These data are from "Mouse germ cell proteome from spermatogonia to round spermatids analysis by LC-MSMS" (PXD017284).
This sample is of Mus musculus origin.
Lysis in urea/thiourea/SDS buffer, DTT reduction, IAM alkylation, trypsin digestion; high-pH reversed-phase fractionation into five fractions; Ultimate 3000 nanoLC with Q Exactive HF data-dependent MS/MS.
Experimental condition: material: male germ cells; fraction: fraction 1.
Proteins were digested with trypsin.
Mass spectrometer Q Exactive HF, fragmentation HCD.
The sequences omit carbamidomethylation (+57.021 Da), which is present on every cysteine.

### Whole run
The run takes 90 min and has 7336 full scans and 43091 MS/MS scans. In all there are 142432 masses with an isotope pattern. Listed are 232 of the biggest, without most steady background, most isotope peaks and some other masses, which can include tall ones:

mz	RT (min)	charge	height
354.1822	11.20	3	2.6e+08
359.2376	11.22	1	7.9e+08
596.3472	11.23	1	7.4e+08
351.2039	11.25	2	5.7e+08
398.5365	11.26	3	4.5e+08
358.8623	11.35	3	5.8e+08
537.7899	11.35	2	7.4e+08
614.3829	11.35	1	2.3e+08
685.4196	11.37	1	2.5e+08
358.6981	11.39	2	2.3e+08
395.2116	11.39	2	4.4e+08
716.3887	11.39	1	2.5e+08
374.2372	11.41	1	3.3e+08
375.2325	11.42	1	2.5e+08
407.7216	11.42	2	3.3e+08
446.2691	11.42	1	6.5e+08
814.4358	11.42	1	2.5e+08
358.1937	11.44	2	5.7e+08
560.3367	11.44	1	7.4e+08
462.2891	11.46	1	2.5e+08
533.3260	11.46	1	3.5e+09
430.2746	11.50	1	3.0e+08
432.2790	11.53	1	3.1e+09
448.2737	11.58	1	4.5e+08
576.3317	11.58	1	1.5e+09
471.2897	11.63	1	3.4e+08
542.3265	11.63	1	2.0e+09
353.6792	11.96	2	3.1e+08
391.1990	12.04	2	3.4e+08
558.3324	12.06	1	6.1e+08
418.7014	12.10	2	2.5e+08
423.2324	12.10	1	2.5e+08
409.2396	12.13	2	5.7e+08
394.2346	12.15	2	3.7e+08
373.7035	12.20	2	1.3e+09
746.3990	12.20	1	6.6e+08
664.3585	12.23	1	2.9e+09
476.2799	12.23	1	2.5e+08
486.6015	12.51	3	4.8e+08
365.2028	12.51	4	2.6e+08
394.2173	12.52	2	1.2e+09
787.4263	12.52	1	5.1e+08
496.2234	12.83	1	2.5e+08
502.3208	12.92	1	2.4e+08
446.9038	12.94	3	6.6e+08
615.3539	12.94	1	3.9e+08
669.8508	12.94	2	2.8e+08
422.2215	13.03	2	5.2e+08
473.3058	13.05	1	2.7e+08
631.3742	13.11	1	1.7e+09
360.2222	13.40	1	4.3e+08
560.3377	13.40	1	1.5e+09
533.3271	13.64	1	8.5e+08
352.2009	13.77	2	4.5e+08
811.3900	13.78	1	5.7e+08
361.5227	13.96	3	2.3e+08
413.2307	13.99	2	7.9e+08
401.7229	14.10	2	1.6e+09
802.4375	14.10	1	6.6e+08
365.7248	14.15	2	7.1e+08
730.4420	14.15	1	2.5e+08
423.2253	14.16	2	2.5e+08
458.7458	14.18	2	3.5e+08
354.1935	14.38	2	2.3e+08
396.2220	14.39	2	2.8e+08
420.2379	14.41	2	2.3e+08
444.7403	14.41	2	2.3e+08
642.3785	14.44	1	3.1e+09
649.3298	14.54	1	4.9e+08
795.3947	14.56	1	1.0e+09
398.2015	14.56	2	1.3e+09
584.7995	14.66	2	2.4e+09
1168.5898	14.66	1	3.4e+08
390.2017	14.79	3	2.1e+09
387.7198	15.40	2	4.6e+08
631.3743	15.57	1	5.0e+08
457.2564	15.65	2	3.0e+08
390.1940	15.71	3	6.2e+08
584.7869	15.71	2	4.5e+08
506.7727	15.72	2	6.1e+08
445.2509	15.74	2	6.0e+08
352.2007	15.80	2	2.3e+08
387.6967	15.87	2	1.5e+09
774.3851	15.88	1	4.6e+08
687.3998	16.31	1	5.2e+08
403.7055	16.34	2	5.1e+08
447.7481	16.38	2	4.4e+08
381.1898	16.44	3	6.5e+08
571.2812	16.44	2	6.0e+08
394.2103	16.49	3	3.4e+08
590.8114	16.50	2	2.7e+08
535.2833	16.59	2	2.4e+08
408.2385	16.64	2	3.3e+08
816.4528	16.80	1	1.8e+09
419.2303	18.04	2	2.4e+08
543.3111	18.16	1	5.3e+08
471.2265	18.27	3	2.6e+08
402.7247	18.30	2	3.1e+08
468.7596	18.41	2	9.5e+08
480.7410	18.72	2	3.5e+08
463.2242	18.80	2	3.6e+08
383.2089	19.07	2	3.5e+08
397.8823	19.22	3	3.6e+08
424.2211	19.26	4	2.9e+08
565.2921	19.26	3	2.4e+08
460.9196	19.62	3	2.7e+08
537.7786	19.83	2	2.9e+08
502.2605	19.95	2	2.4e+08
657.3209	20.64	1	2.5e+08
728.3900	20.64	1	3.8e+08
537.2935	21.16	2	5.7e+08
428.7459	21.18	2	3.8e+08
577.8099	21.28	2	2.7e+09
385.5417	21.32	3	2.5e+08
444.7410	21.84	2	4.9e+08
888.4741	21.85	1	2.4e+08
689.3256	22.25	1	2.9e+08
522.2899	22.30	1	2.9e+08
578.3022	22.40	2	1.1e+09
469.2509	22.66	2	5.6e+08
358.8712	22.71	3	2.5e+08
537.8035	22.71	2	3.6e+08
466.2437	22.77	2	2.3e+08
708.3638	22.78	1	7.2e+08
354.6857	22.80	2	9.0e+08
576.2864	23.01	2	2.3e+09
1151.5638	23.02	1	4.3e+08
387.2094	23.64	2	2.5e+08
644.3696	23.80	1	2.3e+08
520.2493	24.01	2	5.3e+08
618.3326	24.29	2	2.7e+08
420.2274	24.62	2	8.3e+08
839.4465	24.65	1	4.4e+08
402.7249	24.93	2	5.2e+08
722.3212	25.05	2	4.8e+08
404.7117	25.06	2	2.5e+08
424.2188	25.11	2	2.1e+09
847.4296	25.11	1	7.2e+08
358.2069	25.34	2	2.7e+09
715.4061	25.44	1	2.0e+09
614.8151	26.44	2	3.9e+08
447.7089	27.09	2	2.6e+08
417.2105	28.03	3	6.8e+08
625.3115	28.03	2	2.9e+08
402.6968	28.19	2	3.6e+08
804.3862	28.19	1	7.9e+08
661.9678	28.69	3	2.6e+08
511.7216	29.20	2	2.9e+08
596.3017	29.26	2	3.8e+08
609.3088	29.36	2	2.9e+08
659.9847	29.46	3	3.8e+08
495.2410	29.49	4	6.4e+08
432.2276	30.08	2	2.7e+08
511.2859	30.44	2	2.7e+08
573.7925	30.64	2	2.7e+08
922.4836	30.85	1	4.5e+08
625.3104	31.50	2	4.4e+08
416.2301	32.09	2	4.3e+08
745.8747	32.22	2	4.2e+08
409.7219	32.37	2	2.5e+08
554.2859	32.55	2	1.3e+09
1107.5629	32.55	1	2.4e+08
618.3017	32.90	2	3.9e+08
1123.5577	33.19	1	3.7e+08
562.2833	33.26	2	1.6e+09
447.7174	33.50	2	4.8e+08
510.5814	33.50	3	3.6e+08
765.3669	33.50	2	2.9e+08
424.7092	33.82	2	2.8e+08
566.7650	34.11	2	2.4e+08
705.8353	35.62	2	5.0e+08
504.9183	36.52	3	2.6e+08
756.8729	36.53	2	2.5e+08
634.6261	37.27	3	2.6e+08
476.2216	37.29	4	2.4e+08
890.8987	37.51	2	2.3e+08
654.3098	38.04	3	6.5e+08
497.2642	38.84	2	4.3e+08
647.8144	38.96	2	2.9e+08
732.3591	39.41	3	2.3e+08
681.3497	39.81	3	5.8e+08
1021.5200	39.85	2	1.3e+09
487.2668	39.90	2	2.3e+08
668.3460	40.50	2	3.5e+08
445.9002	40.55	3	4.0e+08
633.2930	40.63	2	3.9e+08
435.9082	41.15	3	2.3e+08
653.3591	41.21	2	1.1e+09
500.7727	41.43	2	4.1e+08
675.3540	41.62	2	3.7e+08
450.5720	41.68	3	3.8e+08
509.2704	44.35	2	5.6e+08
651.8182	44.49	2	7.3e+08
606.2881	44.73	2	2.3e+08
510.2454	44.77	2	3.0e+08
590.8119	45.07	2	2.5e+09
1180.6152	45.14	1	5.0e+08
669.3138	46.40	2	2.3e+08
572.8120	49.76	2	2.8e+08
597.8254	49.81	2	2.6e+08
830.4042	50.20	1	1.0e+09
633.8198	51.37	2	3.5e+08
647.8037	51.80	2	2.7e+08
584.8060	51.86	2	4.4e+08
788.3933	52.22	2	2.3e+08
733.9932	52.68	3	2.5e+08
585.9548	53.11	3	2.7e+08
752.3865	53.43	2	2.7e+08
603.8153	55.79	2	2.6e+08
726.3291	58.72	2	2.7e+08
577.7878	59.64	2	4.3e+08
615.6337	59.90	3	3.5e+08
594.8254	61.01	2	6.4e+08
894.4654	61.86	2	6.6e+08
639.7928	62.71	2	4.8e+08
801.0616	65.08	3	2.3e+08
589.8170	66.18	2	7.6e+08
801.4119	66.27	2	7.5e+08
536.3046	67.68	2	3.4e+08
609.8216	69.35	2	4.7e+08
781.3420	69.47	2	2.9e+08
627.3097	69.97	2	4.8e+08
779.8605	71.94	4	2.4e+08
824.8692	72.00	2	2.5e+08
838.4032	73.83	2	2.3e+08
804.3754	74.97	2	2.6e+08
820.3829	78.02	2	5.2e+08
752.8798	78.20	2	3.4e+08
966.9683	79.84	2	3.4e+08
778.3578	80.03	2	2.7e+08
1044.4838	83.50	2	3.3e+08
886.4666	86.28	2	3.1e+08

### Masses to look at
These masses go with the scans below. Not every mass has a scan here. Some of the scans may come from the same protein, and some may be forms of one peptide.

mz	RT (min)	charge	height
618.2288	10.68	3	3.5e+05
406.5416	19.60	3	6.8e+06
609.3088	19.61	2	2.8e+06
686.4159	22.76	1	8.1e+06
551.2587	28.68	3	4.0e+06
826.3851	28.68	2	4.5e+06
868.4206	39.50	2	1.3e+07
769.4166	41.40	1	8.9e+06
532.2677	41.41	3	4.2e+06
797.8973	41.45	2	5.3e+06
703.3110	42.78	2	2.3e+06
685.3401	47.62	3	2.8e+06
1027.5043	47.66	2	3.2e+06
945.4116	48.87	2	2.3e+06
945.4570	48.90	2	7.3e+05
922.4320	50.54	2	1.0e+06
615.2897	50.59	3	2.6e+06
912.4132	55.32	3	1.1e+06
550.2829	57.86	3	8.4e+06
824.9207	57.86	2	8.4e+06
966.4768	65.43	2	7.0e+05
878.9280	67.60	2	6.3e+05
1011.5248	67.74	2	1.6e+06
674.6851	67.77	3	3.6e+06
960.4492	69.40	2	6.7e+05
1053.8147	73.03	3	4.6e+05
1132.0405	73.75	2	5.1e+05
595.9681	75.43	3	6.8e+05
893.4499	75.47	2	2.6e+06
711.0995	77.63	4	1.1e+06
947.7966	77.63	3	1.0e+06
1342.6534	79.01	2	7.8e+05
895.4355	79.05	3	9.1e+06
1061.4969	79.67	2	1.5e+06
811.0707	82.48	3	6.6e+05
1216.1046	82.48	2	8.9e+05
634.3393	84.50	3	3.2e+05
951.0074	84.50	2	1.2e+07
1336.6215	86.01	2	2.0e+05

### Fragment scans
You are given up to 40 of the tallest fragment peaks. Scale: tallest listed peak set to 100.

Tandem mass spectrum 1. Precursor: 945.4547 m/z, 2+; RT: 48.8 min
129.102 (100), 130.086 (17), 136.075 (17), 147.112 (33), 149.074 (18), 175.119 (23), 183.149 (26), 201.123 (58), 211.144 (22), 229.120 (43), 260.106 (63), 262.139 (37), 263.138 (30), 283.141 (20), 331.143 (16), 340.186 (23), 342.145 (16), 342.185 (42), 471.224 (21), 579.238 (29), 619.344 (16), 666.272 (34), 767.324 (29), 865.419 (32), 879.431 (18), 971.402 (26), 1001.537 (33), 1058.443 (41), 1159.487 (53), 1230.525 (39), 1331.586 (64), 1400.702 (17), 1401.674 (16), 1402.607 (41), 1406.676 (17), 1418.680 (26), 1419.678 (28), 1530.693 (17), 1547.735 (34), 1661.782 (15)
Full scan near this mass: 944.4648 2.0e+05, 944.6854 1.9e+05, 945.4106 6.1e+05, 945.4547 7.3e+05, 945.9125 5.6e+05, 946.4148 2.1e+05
Annotation: y1 (147.11), y2 (262.14), y5 (619.34), y8 (1001.54), y12 (1418.68), y13 (1547.74), y15²⁺ (879.43), b3 (342.19), b4 (471.22), y1-H2O (129.10), y1-NH3 (130.09), y12-NH3 (1401.67), y13-NH3 (1530.69), PIE internal (340.19), y12 M+1 (1419.68)
Rank 1: MPIESSENPERPFLDK isolated at M+1 [fairly confident, 90%]
Protein: Cyclin-T1 (Ccnt1, Q9QWV9)

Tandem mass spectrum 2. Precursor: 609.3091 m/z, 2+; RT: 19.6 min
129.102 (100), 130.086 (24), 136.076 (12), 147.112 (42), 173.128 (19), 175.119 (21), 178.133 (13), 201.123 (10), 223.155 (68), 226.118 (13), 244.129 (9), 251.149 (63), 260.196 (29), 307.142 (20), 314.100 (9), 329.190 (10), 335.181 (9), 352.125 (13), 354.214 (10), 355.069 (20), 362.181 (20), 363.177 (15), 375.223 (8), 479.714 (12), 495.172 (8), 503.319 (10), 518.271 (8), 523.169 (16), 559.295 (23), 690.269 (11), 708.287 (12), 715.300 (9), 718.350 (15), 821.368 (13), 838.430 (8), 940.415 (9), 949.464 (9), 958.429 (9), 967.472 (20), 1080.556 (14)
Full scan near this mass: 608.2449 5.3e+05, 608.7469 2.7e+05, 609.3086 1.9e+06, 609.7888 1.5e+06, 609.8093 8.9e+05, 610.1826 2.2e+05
Annotation: y1 (147.11), y2 (260.20), y3 (375.22), y4 (503.32), y7 (838.43), y8 (967.47), y9 (1080.56), b2 (251.15), b6 (715.30), b8 (958.43), b8²⁺ (479.71), y1-H2O (129.10), y1-NH3 (130.09), y8-H2O (949.46), b3-H2O (362.18), b8-H2O (940.42), a2 (223.16), DK internal (244.13), imm. Y (136.08)
Rank 1: HLEGYDKDLK [confident, 99%]
Protein: U3 small nucleolar RNA-associated protein 15 homolog (Utp15, Q8C7V3)

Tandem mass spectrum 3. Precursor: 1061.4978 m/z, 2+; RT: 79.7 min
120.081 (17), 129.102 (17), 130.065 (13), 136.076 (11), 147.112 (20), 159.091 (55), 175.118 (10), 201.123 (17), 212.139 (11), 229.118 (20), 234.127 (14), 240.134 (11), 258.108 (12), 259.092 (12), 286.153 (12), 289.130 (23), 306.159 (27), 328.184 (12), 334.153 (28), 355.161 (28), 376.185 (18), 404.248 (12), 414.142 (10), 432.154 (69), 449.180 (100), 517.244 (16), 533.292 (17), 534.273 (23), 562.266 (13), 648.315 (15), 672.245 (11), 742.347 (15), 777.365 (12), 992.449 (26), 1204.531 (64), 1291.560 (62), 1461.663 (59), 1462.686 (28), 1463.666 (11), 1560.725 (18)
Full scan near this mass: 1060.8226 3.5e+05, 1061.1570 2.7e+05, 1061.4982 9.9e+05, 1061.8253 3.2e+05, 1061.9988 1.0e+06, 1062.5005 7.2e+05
Annotation: y1 (147.11), y4 (404.25), y5 (533.29), y6 (648.32), y7 (777.37), y9 (992.45), y11 (1204.53), y12 (1291.56), y14 (1461.66), y15 (1560.73), b2 (334.15), b3 (449.18), b4 (562.27), y1-H2O (129.10), a2 (306.16), LS internal (201.12), DI internal (229.12), QE internal (258.11), DIV internal (328.18), FDI internal (376.19), PDSQED internal (672.25), imm. F (120.08), imm. W (159.09)
Rank 1: WFDIVGLSPDSQEDESGIK [confident, 99%]
Protein: Acyl-protein thioesterase 1 (Lypla1, P97823)

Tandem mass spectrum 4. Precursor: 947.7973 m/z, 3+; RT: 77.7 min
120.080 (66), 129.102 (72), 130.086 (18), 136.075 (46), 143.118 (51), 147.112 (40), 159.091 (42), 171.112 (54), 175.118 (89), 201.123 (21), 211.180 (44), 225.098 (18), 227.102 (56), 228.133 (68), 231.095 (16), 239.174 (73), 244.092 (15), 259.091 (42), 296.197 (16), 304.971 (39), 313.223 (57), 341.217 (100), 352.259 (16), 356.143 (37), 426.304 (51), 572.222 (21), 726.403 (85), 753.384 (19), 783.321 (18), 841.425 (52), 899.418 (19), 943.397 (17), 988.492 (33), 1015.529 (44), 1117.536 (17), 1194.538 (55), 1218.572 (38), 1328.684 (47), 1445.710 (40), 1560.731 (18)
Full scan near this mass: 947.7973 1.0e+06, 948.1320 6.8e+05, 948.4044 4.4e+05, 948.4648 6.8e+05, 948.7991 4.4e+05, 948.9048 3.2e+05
Annotation: y1 (175.12), y6 (726.40), y7 (841.43), y8 (988.49), y9 (1117.54), y10 (1218.57), y12 (1445.71), y13 (1560.73), y20²⁺ (1194.54), b2 (171.11), b4 (341.22), a2 (143.12), a4 (313.22), PE internal (227.10), NL internal (228.13), ET internal (231.10), EE internal (259.09), PEE internal (356.14), imm. F (120.08)
Rank 1: GLLGLPEEETELDNLTEFN[Deamidated]TAHNKR [fairly confident, 85%]
Protein: Nuclear inhibitor of protein phosphatase 1 (Ppp1r8, Q8R3G1)

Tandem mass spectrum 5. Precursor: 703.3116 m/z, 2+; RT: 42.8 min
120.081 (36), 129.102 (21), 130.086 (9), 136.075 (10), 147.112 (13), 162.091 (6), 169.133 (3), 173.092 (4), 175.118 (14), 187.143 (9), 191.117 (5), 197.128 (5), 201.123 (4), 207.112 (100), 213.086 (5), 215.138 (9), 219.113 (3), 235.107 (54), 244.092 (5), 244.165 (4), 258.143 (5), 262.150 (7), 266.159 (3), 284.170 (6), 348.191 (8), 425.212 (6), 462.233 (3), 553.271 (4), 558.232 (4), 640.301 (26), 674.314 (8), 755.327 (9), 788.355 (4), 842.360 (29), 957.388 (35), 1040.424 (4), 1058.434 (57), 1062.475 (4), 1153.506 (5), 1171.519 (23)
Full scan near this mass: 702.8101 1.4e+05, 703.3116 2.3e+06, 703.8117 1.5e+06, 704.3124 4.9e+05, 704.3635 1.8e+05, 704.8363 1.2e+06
Annotation: y1 (175.12), y2 (262.15), y3 (425.21), y4 (553.27), y5 (640.30), y6 (755.33), y7 (842.36), y8 (957.39), y9 (1058.43), y10 (1171.52), b2 (235.11), b3 (348.19), y9-H2O (1040.42), y10-H2O (1153.51), a2 (207.11), LT-CO internal (187.14), LT-H2O internal (197.13), LT internal (215.14), imm. F (120.08), imm. Y (136.08)
Rank 1: SFLTDSDSQYSR [confident, 99%]
Protein: TAF5-like RNA polymerase II p300/CBP-associated factor-associated factor 65 kDa subunit 5L (Taf5l, Q91WQ5)

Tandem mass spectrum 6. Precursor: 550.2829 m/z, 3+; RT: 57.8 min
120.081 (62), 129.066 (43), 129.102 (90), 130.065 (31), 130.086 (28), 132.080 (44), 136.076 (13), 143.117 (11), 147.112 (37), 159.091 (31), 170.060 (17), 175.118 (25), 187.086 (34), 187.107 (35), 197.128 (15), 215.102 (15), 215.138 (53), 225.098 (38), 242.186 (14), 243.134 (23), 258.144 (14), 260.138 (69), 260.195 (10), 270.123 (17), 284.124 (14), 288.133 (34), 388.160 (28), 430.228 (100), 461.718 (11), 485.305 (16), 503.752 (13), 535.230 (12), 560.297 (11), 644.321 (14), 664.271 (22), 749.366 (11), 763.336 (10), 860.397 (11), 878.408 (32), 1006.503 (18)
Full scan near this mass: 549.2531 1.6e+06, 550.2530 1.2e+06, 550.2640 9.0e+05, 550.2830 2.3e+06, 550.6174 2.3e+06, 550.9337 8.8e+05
Annotation: y1 (147.11), y2 (260.20), y7 (749.37), y8 (878.41), y9 (1006.50), y9²⁺ (503.75), y10²⁺ (560.30), b2 (288.13), y1-H2O (129.10), y1-NH3 (130.09), y2-H2O (242.19), y8-H2O (860.40), b2-H2O (270.12), a2 (260.14), GSL internal (258.14), imm. W (159.09)
Rank 1: TWEILKEDETGSLK [confident, 98%]
Protein: General transcription factor IIH subunit 2 (Gtf2h2, Q9JIB4)

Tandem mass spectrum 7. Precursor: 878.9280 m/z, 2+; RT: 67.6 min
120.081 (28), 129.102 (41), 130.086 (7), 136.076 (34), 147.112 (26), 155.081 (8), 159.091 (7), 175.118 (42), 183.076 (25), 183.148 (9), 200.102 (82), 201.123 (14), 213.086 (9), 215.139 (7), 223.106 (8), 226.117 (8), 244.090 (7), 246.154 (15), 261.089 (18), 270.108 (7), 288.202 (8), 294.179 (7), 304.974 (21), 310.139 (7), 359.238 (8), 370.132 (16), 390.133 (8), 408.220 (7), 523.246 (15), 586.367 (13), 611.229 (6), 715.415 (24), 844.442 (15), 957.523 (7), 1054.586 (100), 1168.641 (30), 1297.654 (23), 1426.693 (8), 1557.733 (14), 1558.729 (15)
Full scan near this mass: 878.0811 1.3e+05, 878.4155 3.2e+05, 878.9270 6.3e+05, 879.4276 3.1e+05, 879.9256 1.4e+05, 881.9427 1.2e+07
Annotation: y1 (175.12), y2 (246.15), y3 (359.24), y5 (586.37), y6 (715.42), y7 (844.44), y8 (957.52), y9 (1054.59), y10 (1168.64), y11 (1297.65), y12 (1426.69), y13 (1557.73), b2 (200.10), b2-NH3 (183.08), EN internal (244.09), ME internal (261.09), MEE internal (390.13), y13 M+1 (1558.73)
Rank 1: AQMEENPLEENILAR [confident, 99%]
Protein: Ankyrin repeat and IBR domain-containing protein 1 (Ankib1, Q6ZPS6)

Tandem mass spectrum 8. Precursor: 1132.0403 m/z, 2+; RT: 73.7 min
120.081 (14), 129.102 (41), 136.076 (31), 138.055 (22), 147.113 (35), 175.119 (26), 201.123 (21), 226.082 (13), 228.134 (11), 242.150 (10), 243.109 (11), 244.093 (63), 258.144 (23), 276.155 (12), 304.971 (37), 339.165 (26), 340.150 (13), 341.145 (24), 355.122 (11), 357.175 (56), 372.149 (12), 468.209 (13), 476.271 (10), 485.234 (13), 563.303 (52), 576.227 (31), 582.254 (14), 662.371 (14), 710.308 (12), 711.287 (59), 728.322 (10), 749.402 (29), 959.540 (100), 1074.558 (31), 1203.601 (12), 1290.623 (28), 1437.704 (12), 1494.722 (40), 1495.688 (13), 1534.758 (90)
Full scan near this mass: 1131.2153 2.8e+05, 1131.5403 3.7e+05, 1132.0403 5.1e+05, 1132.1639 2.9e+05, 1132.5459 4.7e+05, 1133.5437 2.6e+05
Annotation: y1 (147.11), y2 (276.16), y4 (476.27), y5 (563.30), y6 (662.37), y7 (749.40), y9 (959.54), y10 (1074.56), y11 (1203.60), y13 (1437.70), y14 (1534.76), b2 (244.09), b3 (357.18), b4 (485.23), b6 (728.32), y1-H2O (129.10), y2-H2O (258.14), b2-H2O (226.08), b3-H2O (339.17), b3-NH3 (340.15), b4-NH3 (468.21), b5-NH3 (582.25), b6-H2O (710.31), b6-NH3 (711.29), LS internal (201.12), LQ internal (242.15), QN internal (243.11), NEP internal (341.15), QNE internal (372.15), PFSED internal (576.23), imm. F (120.08)
Rank 1: QDLQNEPFSEDPLSVSSLEK isolated at M+1 [confident, 99%]
Protein: Serine/threonine-protein kinase LMTK2 (Lmtk2, Q3TYD6)

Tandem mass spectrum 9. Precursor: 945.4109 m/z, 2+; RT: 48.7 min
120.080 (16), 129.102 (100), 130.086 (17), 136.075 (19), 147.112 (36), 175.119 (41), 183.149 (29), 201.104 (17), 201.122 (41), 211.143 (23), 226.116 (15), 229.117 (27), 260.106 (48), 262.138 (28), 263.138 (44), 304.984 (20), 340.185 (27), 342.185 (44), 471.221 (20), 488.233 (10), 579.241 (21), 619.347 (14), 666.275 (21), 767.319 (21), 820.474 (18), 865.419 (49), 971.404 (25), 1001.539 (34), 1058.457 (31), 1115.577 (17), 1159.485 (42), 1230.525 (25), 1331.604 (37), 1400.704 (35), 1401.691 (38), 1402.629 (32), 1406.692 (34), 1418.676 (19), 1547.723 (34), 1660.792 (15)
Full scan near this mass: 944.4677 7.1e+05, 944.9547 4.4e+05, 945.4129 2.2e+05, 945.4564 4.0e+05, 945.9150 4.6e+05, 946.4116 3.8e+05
Annotation: y1 (147.11), y2 (262.14), y5 (579.24), y6 (666.28), y7 (767.32), y9 (971.40), y10 (1058.46), y11 (1159.49), y12 (1230.53), y14 (1402.63), b2 (229.12), y1-H2O (129.10), y1-NH3 (130.09), a2 (201.12), imm. F (120.08)
Rank 1: EVMQATATSGFTSGMEDK [confident, 99%]
Protein: WW domain-containing adapter protein with coiled-coil (Wac, Q924H7)

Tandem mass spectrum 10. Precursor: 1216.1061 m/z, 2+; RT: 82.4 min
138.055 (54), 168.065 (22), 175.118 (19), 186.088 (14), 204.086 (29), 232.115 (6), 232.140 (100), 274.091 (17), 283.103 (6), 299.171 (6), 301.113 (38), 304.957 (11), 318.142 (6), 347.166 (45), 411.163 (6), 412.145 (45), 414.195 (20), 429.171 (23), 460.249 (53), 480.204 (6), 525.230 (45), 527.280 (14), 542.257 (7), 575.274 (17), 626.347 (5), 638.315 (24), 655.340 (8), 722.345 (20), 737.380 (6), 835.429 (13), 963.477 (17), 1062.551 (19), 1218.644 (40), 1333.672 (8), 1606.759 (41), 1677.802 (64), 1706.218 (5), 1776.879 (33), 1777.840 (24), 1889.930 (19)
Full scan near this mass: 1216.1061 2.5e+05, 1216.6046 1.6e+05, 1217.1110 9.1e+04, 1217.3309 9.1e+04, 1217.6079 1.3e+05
Annotation: y1 (175.12), y2 (232.14), y3 (347.17), y4 (460.25), y5 (575.27), y6 (722.35), y7 (835.43), y8 (963.48), y9 (1062.55), y11 (1218.64), y12 (1333.67), y15 (1606.76), y16 (1677.80), y17 (1776.88), b3 (301.11), b4 (429.17), b5 (542.26), b6 (655.34), b3-H2O (283.10), b4-H2O (411.16), b4-NH3 (412.15), b5-NH3 (525.23), b6-NH3 (638.32), b7-NH3 (737.38), GQ internal (186.09), GQL internal (299.17), DGQL internal (414.20)
Rank 1: QDGQLLVAGSEDGVVQLFDIN[Deamidated]GR [confident, 99%]
Protein: U3 small nucleolar RNA-associated protein 15 homolog (Utp15, Q8C7V3)

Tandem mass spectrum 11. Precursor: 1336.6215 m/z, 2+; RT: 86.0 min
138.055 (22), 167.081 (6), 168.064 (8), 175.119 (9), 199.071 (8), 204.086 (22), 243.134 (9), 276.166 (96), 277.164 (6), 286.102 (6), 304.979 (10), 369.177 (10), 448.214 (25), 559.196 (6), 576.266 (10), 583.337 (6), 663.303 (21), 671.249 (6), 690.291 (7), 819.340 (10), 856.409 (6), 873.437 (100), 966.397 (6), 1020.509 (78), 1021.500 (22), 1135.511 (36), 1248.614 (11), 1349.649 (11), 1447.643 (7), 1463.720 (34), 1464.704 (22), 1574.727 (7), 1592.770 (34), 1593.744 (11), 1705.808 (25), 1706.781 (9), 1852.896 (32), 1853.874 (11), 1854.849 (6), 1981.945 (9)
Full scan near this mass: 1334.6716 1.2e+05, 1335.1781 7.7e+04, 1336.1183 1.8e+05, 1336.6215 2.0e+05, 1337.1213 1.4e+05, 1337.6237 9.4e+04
Annotation: y1 (175.12), y2 (276.17), y4 (448.21), y5 (576.27), y6 (663.30), y8 (873.44), y9 (1020.51), y11 (1248.61), y12 (1349.65), y13 (1463.72), y14 (1592.77), y15 (1705.81), y16 (1852.90), y17 (1981.95), b7 (690.29), b8 (819.34), b9 (966.40), y8-NH3 (856.41), y14-H2O (1574.73), b6-H2O (559.20), EL internal (243.13)
Rank 1: GSESSELEFLENTLDFPLSQGDTR isolated at M+1 [confident, 99%]
Protein: Serine/threonine-protein kinase LMTK2 (Lmtk2, Q3TYD6)

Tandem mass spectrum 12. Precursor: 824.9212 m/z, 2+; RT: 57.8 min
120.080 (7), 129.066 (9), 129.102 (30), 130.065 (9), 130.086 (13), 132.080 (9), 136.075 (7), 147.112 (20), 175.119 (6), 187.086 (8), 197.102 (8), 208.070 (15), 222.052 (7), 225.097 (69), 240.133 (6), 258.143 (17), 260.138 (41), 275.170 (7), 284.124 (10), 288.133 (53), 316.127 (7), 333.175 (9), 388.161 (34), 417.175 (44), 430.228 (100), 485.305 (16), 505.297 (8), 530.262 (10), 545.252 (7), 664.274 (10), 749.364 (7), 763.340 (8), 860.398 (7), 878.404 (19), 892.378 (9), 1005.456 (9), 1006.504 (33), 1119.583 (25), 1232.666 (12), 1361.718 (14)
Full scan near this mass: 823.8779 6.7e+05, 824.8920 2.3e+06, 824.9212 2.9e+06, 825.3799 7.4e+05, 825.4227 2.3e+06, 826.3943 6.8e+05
Same neutral mass as scan 6, at another charge and at about the same time. Shared peaks include that scan's b2, y1, y7, y8 and y9.
Annotation: y1 (147.11), y5 (505.30), y7 (749.36), y8 (878.40), y9 (1006.50), y10 (1119.58), y11 (1232.67), y12 (1361.72), b2 (288.13), b3 (417.18), b4 (530.26), y1-H2O (129.10), y1-NH3 (130.09), y8-H2O (860.40), a2 (260.14), KE-H2O internal (240.13), KE internal (258.14), WE internal (316.13)
Rank 1: TWEILKEDETGSLK [confident, 99%]
Protein: General transcription factor IIH subunit 2 (Gtf2h2, Q9JIB4)

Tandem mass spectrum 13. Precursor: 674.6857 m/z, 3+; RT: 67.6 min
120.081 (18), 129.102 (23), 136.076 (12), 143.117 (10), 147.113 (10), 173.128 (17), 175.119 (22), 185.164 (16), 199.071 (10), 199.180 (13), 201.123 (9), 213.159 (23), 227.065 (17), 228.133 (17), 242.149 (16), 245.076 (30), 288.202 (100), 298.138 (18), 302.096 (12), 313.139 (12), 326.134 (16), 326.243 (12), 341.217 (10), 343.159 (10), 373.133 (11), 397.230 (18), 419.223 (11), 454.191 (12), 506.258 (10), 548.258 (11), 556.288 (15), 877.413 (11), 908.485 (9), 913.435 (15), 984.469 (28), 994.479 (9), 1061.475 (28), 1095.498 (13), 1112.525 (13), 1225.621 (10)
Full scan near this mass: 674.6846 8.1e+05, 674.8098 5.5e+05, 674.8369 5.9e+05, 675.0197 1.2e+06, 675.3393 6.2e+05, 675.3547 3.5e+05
Annotation: y1 (147.11), y4 (419.22), y5 (556.29), y8 (913.44), y9 (984.47), y10 (1112.53), y11 (1225.62), b2 (245.08), y1-H2O (129.10), y10-NH3 (1095.50), y10-NH3²⁺ (548.26), b2-H2O (227.07), b3-H2O (326.13), b4-H2O (454.19), LVL internal (326.24), VQL internal (341.22), DVQ internal (343.16)
Rank 1: EDVQLVLLQADELHQGSK [fairly confident, 90%]
Protein: Regulator of microtubule dynamics protein 3 (Rmdn3, Q3UJU9)

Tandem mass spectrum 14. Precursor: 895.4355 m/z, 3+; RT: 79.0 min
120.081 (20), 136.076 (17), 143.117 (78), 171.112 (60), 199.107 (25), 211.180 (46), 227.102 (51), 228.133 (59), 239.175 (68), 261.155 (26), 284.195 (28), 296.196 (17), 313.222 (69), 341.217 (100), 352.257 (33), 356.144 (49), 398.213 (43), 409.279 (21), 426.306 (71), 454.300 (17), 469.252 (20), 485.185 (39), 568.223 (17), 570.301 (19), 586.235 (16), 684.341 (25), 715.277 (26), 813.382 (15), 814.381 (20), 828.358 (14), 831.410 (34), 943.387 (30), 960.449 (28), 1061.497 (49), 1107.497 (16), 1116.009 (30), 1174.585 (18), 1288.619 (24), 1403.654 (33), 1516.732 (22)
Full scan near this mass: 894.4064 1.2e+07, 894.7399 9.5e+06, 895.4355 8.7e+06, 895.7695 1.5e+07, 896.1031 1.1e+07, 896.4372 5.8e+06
Compared with scan 4, the neutral mass is about 157.09 Da lighter. Recurring here: scan 4's b2 and b4. Moved by the same mass: scan 4's y7 to 684.34 (y6 here), y8 to 831.41 (y7 here), y9 to 960.45 (y8 here), y10 to 1061.50 (y9 here), y12 to 1288.62 (y11 here).
Annotation: y2 (261.16), y3 (398.21), y4 (469.25), y5 (570.30), y6 (684.34), y7 (831.41), y8 (960.45), y9 (1061.50), y10 (1174.59), y11 (1288.62), y12 (1403.65), y13 (1516.73), y19²⁺ (1116.01), b2 (171.11), b3 (284.20), b4 (341.22), b5 (454.30), y7-NH3 (814.38), y19-NH3²⁺ (1107.50), a2 (143.12), a4 (313.22), a5 (426.31), PE-CO internal (199.11), PE internal (227.10), NL internal (228.13), PEE internal (356.14), PEEE internal (485.19), PEEET internal (586.24), PEEETE internal (715.28), imm. F (120.08)
Rank 1: GLLGLPEEETELDNLTEFNTAHNK [confident, 99%]
Protein: Nuclear inhibitor of protein phosphatase 1 (Ppp1r8, Q8R3G1)

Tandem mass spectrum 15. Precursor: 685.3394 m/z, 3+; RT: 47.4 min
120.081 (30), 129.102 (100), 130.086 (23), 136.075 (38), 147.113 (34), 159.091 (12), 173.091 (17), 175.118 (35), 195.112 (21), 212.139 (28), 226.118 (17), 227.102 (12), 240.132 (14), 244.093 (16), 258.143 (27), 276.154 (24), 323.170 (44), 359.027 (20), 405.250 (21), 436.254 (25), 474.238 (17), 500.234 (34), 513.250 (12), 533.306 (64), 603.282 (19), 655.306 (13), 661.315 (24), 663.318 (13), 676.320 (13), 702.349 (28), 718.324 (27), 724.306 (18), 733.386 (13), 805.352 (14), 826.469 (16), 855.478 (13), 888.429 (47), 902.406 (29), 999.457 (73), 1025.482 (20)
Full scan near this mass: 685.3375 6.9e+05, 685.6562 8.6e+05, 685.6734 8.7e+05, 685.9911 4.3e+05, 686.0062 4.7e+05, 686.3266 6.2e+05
Annotation: y1 (147.11), y2 (276.15), y6 (718.32), y7 (805.35), y8 (902.41), y9 (999.46), y9²⁺ (500.23), y12²⁺ (661.32), b7 (733.39), y1-H2O (129.10), y1-NH3 (130.09), y2-H2O (258.14), b5-H2O (474.24), a2 (173.09), QPP internal (323.17), PPPL internal (405.25), PPLQ internal (436.25), PPPLQ internal (533.31)
Rank 1: EAPPPLQPPQPPSPTEDEK [fairly confident, 90%]
Protein: Glucosidase 2 subunit beta (Prkcsh, O08795)

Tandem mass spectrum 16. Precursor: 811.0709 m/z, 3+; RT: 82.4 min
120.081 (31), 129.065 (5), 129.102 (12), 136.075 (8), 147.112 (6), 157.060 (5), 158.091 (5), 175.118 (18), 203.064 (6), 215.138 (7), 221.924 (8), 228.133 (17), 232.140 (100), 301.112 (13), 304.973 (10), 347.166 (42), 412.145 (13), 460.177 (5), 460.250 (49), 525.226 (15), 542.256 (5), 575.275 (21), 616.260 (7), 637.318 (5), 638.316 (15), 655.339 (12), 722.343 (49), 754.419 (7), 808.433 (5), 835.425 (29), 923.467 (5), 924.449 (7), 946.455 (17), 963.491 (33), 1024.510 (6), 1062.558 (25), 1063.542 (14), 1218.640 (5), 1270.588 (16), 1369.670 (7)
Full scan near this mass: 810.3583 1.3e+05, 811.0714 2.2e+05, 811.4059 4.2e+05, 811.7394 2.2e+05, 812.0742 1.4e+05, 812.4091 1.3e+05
Same neutral mass as scan 10, in a different charge state and at about the same time. Shared peaks include scan 10's y3, y4, y5, y6, y7, y8, y9 and y11.
Annotation: y1 (175.12), y2 (232.14), y3 (347.17), y4 (460.25), y5 (575.28), y6 (722.34), y7 (835.43), y8 (963.49), y9 (1062.56), y11 (1218.64), b3 (301.11), b5 (542.26), b6 (655.34), b7 (754.42), b13 (1270.59), b14 (1369.67), y1-NH3 (158.09), y8-NH3 (946.46), b4-NH3 (412.15), b5-NH3 (525.23), b6-H2O (637.32), b6-NH3 (638.32), AG internal (129.07), VQ internal (228.13), imm. F (120.08)
Rank 1: QDGQLLVAGSEDGVVQLFDIN[Deamidated]GR [confident, 99%]
Protein: U3 small nucleolar RNA-associated protein 15 homolog (Utp15, Q8C7V3)

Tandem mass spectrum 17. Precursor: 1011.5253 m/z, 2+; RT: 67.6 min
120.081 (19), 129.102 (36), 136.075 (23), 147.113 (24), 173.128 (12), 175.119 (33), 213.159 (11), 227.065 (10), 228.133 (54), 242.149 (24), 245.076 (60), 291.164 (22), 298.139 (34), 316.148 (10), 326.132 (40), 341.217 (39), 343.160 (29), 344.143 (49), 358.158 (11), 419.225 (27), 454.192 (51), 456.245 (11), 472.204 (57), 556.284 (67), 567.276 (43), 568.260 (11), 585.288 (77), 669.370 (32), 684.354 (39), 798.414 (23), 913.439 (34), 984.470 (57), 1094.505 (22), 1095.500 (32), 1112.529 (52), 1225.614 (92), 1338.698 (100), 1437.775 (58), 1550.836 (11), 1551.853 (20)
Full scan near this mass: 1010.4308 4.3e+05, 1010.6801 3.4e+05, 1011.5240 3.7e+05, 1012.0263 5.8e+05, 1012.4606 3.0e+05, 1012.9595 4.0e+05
The same neutral mass as scan 13, in a different charge state and at about the same time. Recurring here: that scan's b2, y1, y4, y5, y8, y9, y10 and y11.
Annotation: y1 (147.11), y3 (291.16), y4 (419.23), y5 (556.28), y6 (669.37), y7 (798.41), y8 (913.44), y9 (984.47), y10 (1112.53), y11 (1225.61), y12 (1338.70), y13 (1437.78), y14 (1550.84), b2 (245.08), b3 (344.14), b4 (472.20), b5 (585.29), b6 (684.35), y1-H2O (129.10), y10-H2O (1094.51), y10-NH3 (1095.50), b2-H2O (227.07), b3-H2O (326.13), b4-H2O (454.19), b5-H2O (567.28), b5-NH3 (568.26), a3 (316.15), LV internal (213.16), VQ internal (228.13), QL internal (242.15), VQL internal (341.22), DVQ internal (343.16), DEL internal (358.16), DVQL internal (456.25)
Rank 1: EDVQLVLLQADELHQGSK [confident, 99%]
Protein: Regulator of microtubule dynamics protein 3 (Rmdn3, Q3UJU9)

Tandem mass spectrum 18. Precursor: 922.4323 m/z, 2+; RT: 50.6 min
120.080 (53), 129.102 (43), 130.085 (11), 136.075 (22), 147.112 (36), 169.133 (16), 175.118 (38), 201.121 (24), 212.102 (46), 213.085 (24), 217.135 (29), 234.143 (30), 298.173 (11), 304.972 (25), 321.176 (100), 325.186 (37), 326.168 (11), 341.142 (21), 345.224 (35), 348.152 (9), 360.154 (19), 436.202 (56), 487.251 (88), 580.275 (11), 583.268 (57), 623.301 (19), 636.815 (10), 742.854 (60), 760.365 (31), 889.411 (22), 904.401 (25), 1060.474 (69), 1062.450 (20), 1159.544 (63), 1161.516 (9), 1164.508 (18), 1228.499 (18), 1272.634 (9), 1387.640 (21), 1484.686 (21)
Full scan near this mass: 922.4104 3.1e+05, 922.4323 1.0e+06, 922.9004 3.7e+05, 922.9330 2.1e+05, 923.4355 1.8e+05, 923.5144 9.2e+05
Annotation: y1 (175.12), y3 (345.22), y5 (623.30), y6 (760.37), y7 (889.41), y9 (1060.47), y10 (1159.54), y10²⁺ (580.28), y11 (1272.63), y11²⁺ (636.82), y12 (1387.64), y13 (1484.69), y13²⁺ (742.85), b3 (360.15), a2 (217.14), PN[Deamidated]I internal (326.17), imm. Y (136.08)
Rank 1: IMDPN[Deamidated]IVGNEHYDVAR [confident, 98%]
Protein: ATP synthase F(1) complex catalytic subunit beta, mitochondrial (Atp5f1b, P56480)

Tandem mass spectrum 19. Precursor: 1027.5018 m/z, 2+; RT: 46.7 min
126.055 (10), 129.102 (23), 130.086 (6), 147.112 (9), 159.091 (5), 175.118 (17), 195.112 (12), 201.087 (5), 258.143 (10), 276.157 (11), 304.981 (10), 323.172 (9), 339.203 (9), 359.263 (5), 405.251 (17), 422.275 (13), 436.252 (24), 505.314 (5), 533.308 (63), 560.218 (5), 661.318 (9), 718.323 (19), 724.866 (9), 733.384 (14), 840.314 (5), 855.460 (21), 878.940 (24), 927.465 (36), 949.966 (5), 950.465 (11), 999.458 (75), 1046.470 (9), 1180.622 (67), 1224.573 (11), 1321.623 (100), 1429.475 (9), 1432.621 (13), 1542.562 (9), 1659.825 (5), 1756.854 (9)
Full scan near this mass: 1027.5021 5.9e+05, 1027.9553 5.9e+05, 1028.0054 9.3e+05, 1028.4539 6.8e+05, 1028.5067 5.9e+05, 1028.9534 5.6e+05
The same neutral mass as scan 15, in a different charge state. Recurring here: scan 15's b7, y1, y2, y6, y9 and y12²⁺.
Annotation: y1 (147.11), y2 (276.16), y6 (718.32), y9 (999.46), y11 (1224.57), y12 (1321.62), y12²⁺ (661.32), y15 (1659.83), y16 (1756.85), y16²⁺ (878.94), y17²⁺ (927.47), b2 (201.09), b7 (733.38), y1-H2O (129.10), y1-NH3 (130.09), y2-H2O (258.14), PP internal (195.11), QPP internal (323.17), PLQ internal (339.20), PPPL internal (405.25), PPLQ internal (436.25), PPPLQ internal (533.31)
Rank 1: EAPPPLQPPQPPSPTEDEK [confident, 99%]
Protein: Glucosidase 2 subunit beta (Prkcsh, O08795)

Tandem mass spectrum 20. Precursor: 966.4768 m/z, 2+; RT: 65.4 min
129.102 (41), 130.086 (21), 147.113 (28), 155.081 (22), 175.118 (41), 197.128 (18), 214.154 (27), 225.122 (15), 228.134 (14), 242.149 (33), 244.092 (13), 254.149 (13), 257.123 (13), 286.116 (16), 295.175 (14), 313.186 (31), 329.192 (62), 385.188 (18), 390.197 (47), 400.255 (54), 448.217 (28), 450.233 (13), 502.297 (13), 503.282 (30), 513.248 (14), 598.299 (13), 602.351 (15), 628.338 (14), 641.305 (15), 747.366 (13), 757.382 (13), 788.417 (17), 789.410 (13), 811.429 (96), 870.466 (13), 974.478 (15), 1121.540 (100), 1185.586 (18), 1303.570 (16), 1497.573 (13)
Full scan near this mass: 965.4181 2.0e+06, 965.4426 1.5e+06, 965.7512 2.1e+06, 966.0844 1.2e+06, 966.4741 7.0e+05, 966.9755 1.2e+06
Annotation: y1 (147.11), y4 (400.26), y6 (628.34), y7 (757.38), y8 (870.47), y10 (1185.59), b4 (448.22), b7 (747.37), y1-H2O (129.10), y1-NH3 (130.09)
Rank 1: KGFN[Deamidated]EGLWEIENNPGVK [fairly confident, 90%]
Protein: Hepatoma-derived growth factor-related protein 3 (Hdgfl3, Q9JMG7)

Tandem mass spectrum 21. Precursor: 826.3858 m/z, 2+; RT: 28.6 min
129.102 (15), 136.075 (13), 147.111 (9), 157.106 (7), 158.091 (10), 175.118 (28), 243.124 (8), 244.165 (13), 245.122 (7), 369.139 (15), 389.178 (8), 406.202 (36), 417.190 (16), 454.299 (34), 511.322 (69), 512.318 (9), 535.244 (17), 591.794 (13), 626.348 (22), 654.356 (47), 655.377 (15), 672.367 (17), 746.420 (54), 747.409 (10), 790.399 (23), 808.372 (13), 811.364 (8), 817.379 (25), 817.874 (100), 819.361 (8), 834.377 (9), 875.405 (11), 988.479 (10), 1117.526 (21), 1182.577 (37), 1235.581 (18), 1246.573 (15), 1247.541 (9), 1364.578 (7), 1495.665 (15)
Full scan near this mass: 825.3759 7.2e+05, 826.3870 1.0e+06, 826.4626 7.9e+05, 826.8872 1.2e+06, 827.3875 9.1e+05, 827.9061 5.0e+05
Annotation: y1 (175.12), y4 (406.20), y5 (535.24), y13 (1235.58), y15 (1495.67), b3 (417.19), b9 (875.41), b10 (988.48), b11 (1117.53), b12 (1246.57), y1-H2O (157.11), y1-NH3 (158.09), y2-NH3 (245.12), y4-NH3 (389.18), parent-H2O²⁺ (817.38), parent-NH3²⁺ (817.87)
Rank 1: RMEGSGSLGLEESGSR [fairly confident, 90%]
Protein: Nuclear inhibitor of protein phosphatase 1 (Ppp1r8, Q8R3G1)

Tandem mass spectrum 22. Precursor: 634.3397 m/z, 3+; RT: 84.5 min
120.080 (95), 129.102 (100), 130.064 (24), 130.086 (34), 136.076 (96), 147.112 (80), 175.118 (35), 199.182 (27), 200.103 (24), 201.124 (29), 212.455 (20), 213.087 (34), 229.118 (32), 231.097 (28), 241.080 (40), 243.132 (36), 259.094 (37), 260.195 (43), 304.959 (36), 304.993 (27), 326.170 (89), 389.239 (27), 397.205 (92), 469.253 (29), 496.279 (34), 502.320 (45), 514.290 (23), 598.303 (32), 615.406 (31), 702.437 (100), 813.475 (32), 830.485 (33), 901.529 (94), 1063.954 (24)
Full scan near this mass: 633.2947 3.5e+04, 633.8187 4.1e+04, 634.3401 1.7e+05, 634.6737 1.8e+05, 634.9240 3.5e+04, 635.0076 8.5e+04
Annotation: y1 (147.11), y2 (260.20), y3 (389.24), y4 (502.32), y5 (615.41), y6 (702.44), y7 (830.49), y8 (901.53), b2 (231.10), b5 (514.29), y1-H2O (129.10), y1-NH3 (130.09), y7-NH3 (813.48), b2-H2O (213.09), b3-H2O (326.17), b4-H2O (397.21), b5-H2O (496.28), AQ internal (200.10), SL internal (201.12), VE internal (229.12), EE-H2O internal (241.08), LE internal (243.13), EE internal (259.09)
Rank 1: ETLAVEEEVAQSLLELK [confident, 99%]
Protein: Kinetochore protein Spc24 (Spc24, Q9D083)

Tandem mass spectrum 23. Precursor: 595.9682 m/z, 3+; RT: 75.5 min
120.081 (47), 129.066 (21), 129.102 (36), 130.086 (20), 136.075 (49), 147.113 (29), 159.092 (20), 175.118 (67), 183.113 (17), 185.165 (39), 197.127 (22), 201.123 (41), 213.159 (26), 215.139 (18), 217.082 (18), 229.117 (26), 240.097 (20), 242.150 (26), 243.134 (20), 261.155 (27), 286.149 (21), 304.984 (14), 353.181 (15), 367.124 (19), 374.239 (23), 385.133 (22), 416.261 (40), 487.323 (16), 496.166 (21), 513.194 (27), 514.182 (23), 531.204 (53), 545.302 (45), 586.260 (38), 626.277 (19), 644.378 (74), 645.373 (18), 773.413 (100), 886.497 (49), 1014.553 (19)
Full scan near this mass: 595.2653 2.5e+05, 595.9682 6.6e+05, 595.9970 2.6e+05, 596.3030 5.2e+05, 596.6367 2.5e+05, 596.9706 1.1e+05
Annotation: y1 (175.12), y3 (416.26), y4 (545.30), y5 (644.38), y6 (773.41), y7 (886.50), y8 (1014.55), b5 (531.20), y2-NH3 (286.15), b4-NH3 (385.13), b5-H2O (513.19), b5-NH3 (514.18), b6-H2O (626.28), EV-CO internal (201.12), EL-CO internal (215.14), DT internal (217.08), EV internal (229.12), LQ internal (242.15), EL internal (243.13)
Rank 1: QGDTELQQLEVELQR [confident, 99%]
Protein: Kinetochore protein Spc24 (Spc24, Q9D083)

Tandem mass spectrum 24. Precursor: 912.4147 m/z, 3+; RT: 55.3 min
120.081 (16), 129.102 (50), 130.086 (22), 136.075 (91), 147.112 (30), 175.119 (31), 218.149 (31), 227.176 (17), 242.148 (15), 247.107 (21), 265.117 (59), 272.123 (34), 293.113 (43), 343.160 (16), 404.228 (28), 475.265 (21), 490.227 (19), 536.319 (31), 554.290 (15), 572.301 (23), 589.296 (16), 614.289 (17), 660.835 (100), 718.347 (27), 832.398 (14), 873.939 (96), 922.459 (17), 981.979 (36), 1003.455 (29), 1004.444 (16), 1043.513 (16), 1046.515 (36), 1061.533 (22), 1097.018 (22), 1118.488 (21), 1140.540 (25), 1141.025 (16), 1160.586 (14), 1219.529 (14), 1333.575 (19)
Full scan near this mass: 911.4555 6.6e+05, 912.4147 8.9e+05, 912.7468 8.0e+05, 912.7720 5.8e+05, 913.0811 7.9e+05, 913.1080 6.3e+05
Annotation: y1 (175.12), y4 (536.32), y8 (922.46), y12²⁺ (660.84), y13²⁺ (718.35), y16²⁺ (873.94), y18²⁺ (981.98), y20²⁺ (1097.02), y21²⁺ (1140.54), b2 (293.11), y9-NH3 (1061.53), a2 (265.12), PSS internal (272.12), imm. F (120.08), imm. Y (136.08)
Rank 1: EYYSTESEPLTN[Deamidated]GGQRPSSDTFLR [fairly confident, 90%]
Protein: Bridge-like lipid transfer protein family member 3B (Bltp3b, A2RSJ4)

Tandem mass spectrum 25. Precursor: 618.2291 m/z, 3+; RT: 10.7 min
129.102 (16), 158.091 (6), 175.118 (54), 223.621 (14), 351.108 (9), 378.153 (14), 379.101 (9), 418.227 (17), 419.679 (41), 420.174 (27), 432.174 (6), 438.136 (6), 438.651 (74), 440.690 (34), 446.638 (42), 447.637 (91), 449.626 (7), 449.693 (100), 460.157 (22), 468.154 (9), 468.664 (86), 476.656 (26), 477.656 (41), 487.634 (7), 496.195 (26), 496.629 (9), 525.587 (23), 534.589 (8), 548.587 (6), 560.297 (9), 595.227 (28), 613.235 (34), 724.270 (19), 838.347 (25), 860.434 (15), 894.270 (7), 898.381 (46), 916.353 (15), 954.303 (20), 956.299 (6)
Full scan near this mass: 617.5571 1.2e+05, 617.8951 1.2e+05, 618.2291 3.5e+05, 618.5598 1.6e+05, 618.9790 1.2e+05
Annotation: no assignments
Rank 1: unknown

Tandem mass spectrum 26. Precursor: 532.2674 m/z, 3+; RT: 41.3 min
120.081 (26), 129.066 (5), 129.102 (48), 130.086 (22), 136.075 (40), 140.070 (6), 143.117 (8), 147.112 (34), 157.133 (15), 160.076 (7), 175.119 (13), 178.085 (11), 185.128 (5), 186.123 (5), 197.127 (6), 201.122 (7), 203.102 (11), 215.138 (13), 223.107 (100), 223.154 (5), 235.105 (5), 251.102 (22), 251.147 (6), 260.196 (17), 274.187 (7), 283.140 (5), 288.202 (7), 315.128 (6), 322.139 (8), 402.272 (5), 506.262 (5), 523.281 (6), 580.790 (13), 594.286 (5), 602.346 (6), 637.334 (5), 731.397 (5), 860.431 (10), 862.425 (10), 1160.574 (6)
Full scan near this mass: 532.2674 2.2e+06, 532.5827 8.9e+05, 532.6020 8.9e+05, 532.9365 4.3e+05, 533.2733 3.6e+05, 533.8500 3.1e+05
Annotation: y1 (147.11), y2 (260.20), y4 (402.27), y6 (602.35), y7 (731.40), y8 (860.43), y10²⁺ (523.28), y11 (1160.57), y11²⁺ (580.79), y12²⁺ (637.33), b2 (251.10), b3 (322.14), y1-H2O (129.10), y1-NH3 (130.09), a2 (223.11), AL-CO internal (157.13), AL internal (185.13), GK internal (186.12), YA internal (235.11), imm. Y (136.08)
Rank 1: SYALN[Deamidated]GKEEAEAALK [confident, 99%]
Protein: Regulator of microtubule dynamics protein 3 (Rmdn3, Q3UJU9)

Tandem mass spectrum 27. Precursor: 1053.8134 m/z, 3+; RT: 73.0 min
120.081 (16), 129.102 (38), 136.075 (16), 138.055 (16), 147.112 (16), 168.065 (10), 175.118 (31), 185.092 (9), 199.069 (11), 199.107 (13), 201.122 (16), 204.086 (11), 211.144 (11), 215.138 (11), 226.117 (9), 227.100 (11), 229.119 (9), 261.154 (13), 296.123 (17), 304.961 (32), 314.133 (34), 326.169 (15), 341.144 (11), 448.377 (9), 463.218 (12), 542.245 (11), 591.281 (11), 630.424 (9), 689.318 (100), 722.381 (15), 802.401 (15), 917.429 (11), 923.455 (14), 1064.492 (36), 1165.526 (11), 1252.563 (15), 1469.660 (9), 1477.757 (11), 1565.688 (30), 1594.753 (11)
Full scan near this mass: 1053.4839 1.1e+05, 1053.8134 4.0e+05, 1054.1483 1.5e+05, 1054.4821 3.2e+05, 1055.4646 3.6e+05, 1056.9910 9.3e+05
Annotation: y1 (175.12), y5 (463.22), y7 (689.32), y8 (802.40), y9 (917.43), y10 (1064.49), y11 (1165.53), y12 (1252.56), y15 (1565.69), b7 (722.38), b9 (923.46), b6-H2O (591.28), PS internal (185.09), PT internal (199.11), SL internal (201.12), LP internal (211.14), EP internal (227.10), DL internal (229.12), PTD-H2O internal (296.12), PTD internal (314.13), DLP internal (326.17), PTDLD internal (542.25), imm. F (120.08)
Rank 1: GDVHSLLSNPTDLDEPSESTFDLPEGSSGR isolated at M+1 [fairly confident, 90%]
Protein: Ankyrin repeat and IBR domain-containing protein 1 (Ankib1, Q6ZPS6)

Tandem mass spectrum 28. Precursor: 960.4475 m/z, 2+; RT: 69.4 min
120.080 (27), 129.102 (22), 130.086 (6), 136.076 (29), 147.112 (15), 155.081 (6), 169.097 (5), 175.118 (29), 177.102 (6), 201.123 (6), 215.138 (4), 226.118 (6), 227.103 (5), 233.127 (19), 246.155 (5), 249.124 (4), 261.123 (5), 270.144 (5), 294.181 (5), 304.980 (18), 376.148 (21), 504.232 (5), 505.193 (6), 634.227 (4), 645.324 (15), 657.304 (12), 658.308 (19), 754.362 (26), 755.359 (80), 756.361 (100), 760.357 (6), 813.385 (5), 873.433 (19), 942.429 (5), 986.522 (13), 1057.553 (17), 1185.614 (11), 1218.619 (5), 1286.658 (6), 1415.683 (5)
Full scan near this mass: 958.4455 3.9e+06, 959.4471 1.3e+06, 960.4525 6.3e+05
Annotation: y1 (175.12), y2 (246.16), y6 (645.32), y7 (760.36), y8 (873.43), y9 (986.52), y10 (1057.55), y11 (1185.61), y12 (1286.66), y13 (1415.68), b2 (261.12), b3 (376.15), b4 (505.19), b5 (634.23), a2 (233.13), imm. Y (136.08)
Rank 1: PYDEETQAIIDAAQEAR [confident, 99%]
Protein: Glucosidase 2 subunit beta (Prkcsh, O08795)

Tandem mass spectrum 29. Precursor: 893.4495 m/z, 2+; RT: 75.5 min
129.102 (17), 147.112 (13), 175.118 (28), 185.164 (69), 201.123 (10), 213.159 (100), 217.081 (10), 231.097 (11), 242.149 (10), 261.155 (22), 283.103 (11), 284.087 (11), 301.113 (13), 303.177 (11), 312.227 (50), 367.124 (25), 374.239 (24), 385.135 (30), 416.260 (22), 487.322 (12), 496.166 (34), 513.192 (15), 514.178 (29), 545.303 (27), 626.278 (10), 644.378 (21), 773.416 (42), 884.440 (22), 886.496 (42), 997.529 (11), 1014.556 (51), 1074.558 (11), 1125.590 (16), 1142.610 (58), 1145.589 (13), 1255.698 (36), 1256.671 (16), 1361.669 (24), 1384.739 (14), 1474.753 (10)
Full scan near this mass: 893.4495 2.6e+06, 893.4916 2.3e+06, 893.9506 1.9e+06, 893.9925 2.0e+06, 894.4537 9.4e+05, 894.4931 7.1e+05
The same neutral mass as scan 23, in a different charge state and at about the same time. The peaks in common include scan 23's y1, y3, y4, y6, y7 and y8.
Annotation: y1 (175.12), y2 (303.18), y3 (416.26), y4 (545.30), y6 (773.42), y7 (886.50), y8 (1014.56), y9 (1142.61), y10 (1255.70), y11 (1384.74), b3 (301.11), y8-NH3 (997.53), y9-NH3 (1125.59), b3-H2O (283.10), b3-NH3 (284.09), b4-NH3 (385.14), b5-H2O (513.19), b5-NH3 (514.18), b6-H2O (626.28), parent-H2O²⁺ (884.44), DT internal (217.08), TE internal (231.10), LQ internal (242.15)
Rank 1: QGDTELQQLEVELQR [confident, 99%]
Protein: Kinetochore protein Spc24 (Spc24, Q9D083)
Likely interfering peptide: VIVLSEAEEESLILNK, charge 2, m/z 893.49; its peaks: y1 (147.11), b2 (213.16), y2 (261.16), b3 (312.23), y3 (374.24), y4 (487.32), y9 (1074.56), y12 (1361.67), y13 (1474.75)

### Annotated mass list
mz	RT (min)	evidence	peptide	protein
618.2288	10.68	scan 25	unknown	-
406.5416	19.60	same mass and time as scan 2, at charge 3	HLEGYDKDLK	Utp15
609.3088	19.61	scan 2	HLEGYDKDLK	Utp15
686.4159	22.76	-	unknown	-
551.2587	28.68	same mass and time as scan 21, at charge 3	RMEGSGSLGLEESGSR	Ppp1r8
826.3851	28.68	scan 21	RMEGSGSLGLEESGSR	Ppp1r8
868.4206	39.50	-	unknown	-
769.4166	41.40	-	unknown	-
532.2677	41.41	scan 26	SYALN[Deamidated]GKEEAEAALK	Rmdn3
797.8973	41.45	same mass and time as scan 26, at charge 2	SYALN[Deamidated]GKEEAEAALK	Rmdn3
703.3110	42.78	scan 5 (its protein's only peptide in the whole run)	SFLTDSDSQYSR	Taf5l (rests on one peptide)
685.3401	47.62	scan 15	EAPPPLQPPQPPSPTEDEK	Prkcsh
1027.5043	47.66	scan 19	EAPPPLQPPQPPSPTEDEK	Prkcsh
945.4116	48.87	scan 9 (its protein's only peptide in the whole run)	EVMQATATSGFTSGMEDK	Wac (rests on one peptide)
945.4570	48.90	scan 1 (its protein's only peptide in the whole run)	MPIESSENPERPFLDK isolated at M+1	Ccnt1 (rests on one peptide)
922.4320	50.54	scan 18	IMDPN[Deamidated]IVGNEHYDVAR	Atp5f1b
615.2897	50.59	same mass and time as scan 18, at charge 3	IMDPN[Deamidated]IVGNEHYDVAR	Atp5f1b
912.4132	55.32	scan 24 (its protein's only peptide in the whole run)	EYYSTESEPLTN[Deamidated]GGQRPSSDTFLR	Bltp3b (rests on one peptide)
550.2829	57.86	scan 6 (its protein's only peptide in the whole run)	TWEILKEDETGSLK	Gtf2h2 (rests on one peptide)
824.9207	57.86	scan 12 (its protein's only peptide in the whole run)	TWEILKEDETGSLK	Gtf2h2 (rests on one peptide)
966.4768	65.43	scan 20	KGFN[Deamidated]EGLWEIENNPGVK	Hdgfl3
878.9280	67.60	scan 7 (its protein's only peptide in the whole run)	AQMEENPLEENILAR	Ankib1 (rests on one peptide)
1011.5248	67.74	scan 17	EDVQLVLLQADELHQGSK	Rmdn3
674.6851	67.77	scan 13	EDVQLVLLQADELHQGSK	Rmdn3
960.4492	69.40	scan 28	PYDEETQAIIDAAQEAR	Prkcsh
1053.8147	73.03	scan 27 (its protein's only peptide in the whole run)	GDVHSLLSNPTDLDEPSESTFDLPEGSSGR isolated at M+1	Ankib1 (rests on one peptide)
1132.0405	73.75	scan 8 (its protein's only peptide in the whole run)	QDLQNEPFSEDPLSVSSLEK isolated at M+1	Lmtk2 (rests on one peptide)
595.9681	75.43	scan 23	QGDTELQQLEVELQR	Spc24
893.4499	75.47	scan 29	QGDTELQQLEVELQR	Spc24
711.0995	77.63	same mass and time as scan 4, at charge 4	GLLGLPEEETELDNLTEFN[Deamidated]TAHNKR	Ppp1r8
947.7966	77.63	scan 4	GLLGLPEEETELDNLTEFN[Deamidated]TAHNKR	Ppp1r8
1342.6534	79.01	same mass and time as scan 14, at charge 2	GLLGLPEEETELDNLTEFNTAHNK	Ppp1r8
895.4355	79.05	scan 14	GLLGLPEEETELDNLTEFNTAHNK	Ppp1r8
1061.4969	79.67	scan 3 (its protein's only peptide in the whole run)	WFDIVGLSPDSQEDESGIK	Lypla1 (rests on one peptide)
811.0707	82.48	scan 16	QDGQLLVAGSEDGVVQLFDIN[Deamidated]GR	Utp15
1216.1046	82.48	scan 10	QDGQLLVAGSEDGVVQLFDIN[Deamidated]GR	Utp15
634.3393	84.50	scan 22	ETLAVEEEVAQSLLELK	Spc24
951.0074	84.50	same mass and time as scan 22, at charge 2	ETLAVEEEVAQSLLELK	Spc24
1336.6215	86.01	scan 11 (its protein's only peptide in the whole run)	GSESSELEFLENTLDFPLSQGDTR isolated at M+1	Lmtk2 (rests on one peptide)

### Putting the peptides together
- Scans 2, 10 and 16: 2 peptides of U3 small nucleolar RNA-associated protein 15 homolog (Utp15, Q8C7V3). These scans cover residues 90-112 and 360-369 of its 528 residues.
- Scans 4, 14 and 21: 3 peptides of Nuclear inhibitor of protein phosphatase 1 (Ppp1r8, Q8R3G1). These scans cover residues 152-176 and 237-252 of its 351 residues.
- Scans 7 and 27: 2 peptides of Ankyrin repeat and IBR domain-containing protein 1 (Ankib1, Q6ZPS6). These scans cover residues 774-803 and 1031-1045 of its 1085 residues.
- Scans 8 and 11: 2 peptides of Serine/threonine-protein kinase LMTK2 (Lmtk2, Q3TYD6). These scans cover residues 746-769 and 892-911 of its 1471 residues.
- Scans 13, 17 and 26: 2 peptides of Regulator of microtubule dynamics protein 3 (Rmdn3, Q3UJU9). These scans cover residues 237-254 and 300-314 of its 470 residues.
- Scans 15, 19 and 28: 2 peptides of Glucosidase 2 subunit beta (Prkcsh, O08795). These scans cover residues 330-348 and 351-367 of its 521 residues.
- Scans 22, 23 and 29: 2 peptides of Kinetochore protein Spc24 (Spc24, Q9D083). These scans cover residues 54-70 and 75-89 of its 201 residues.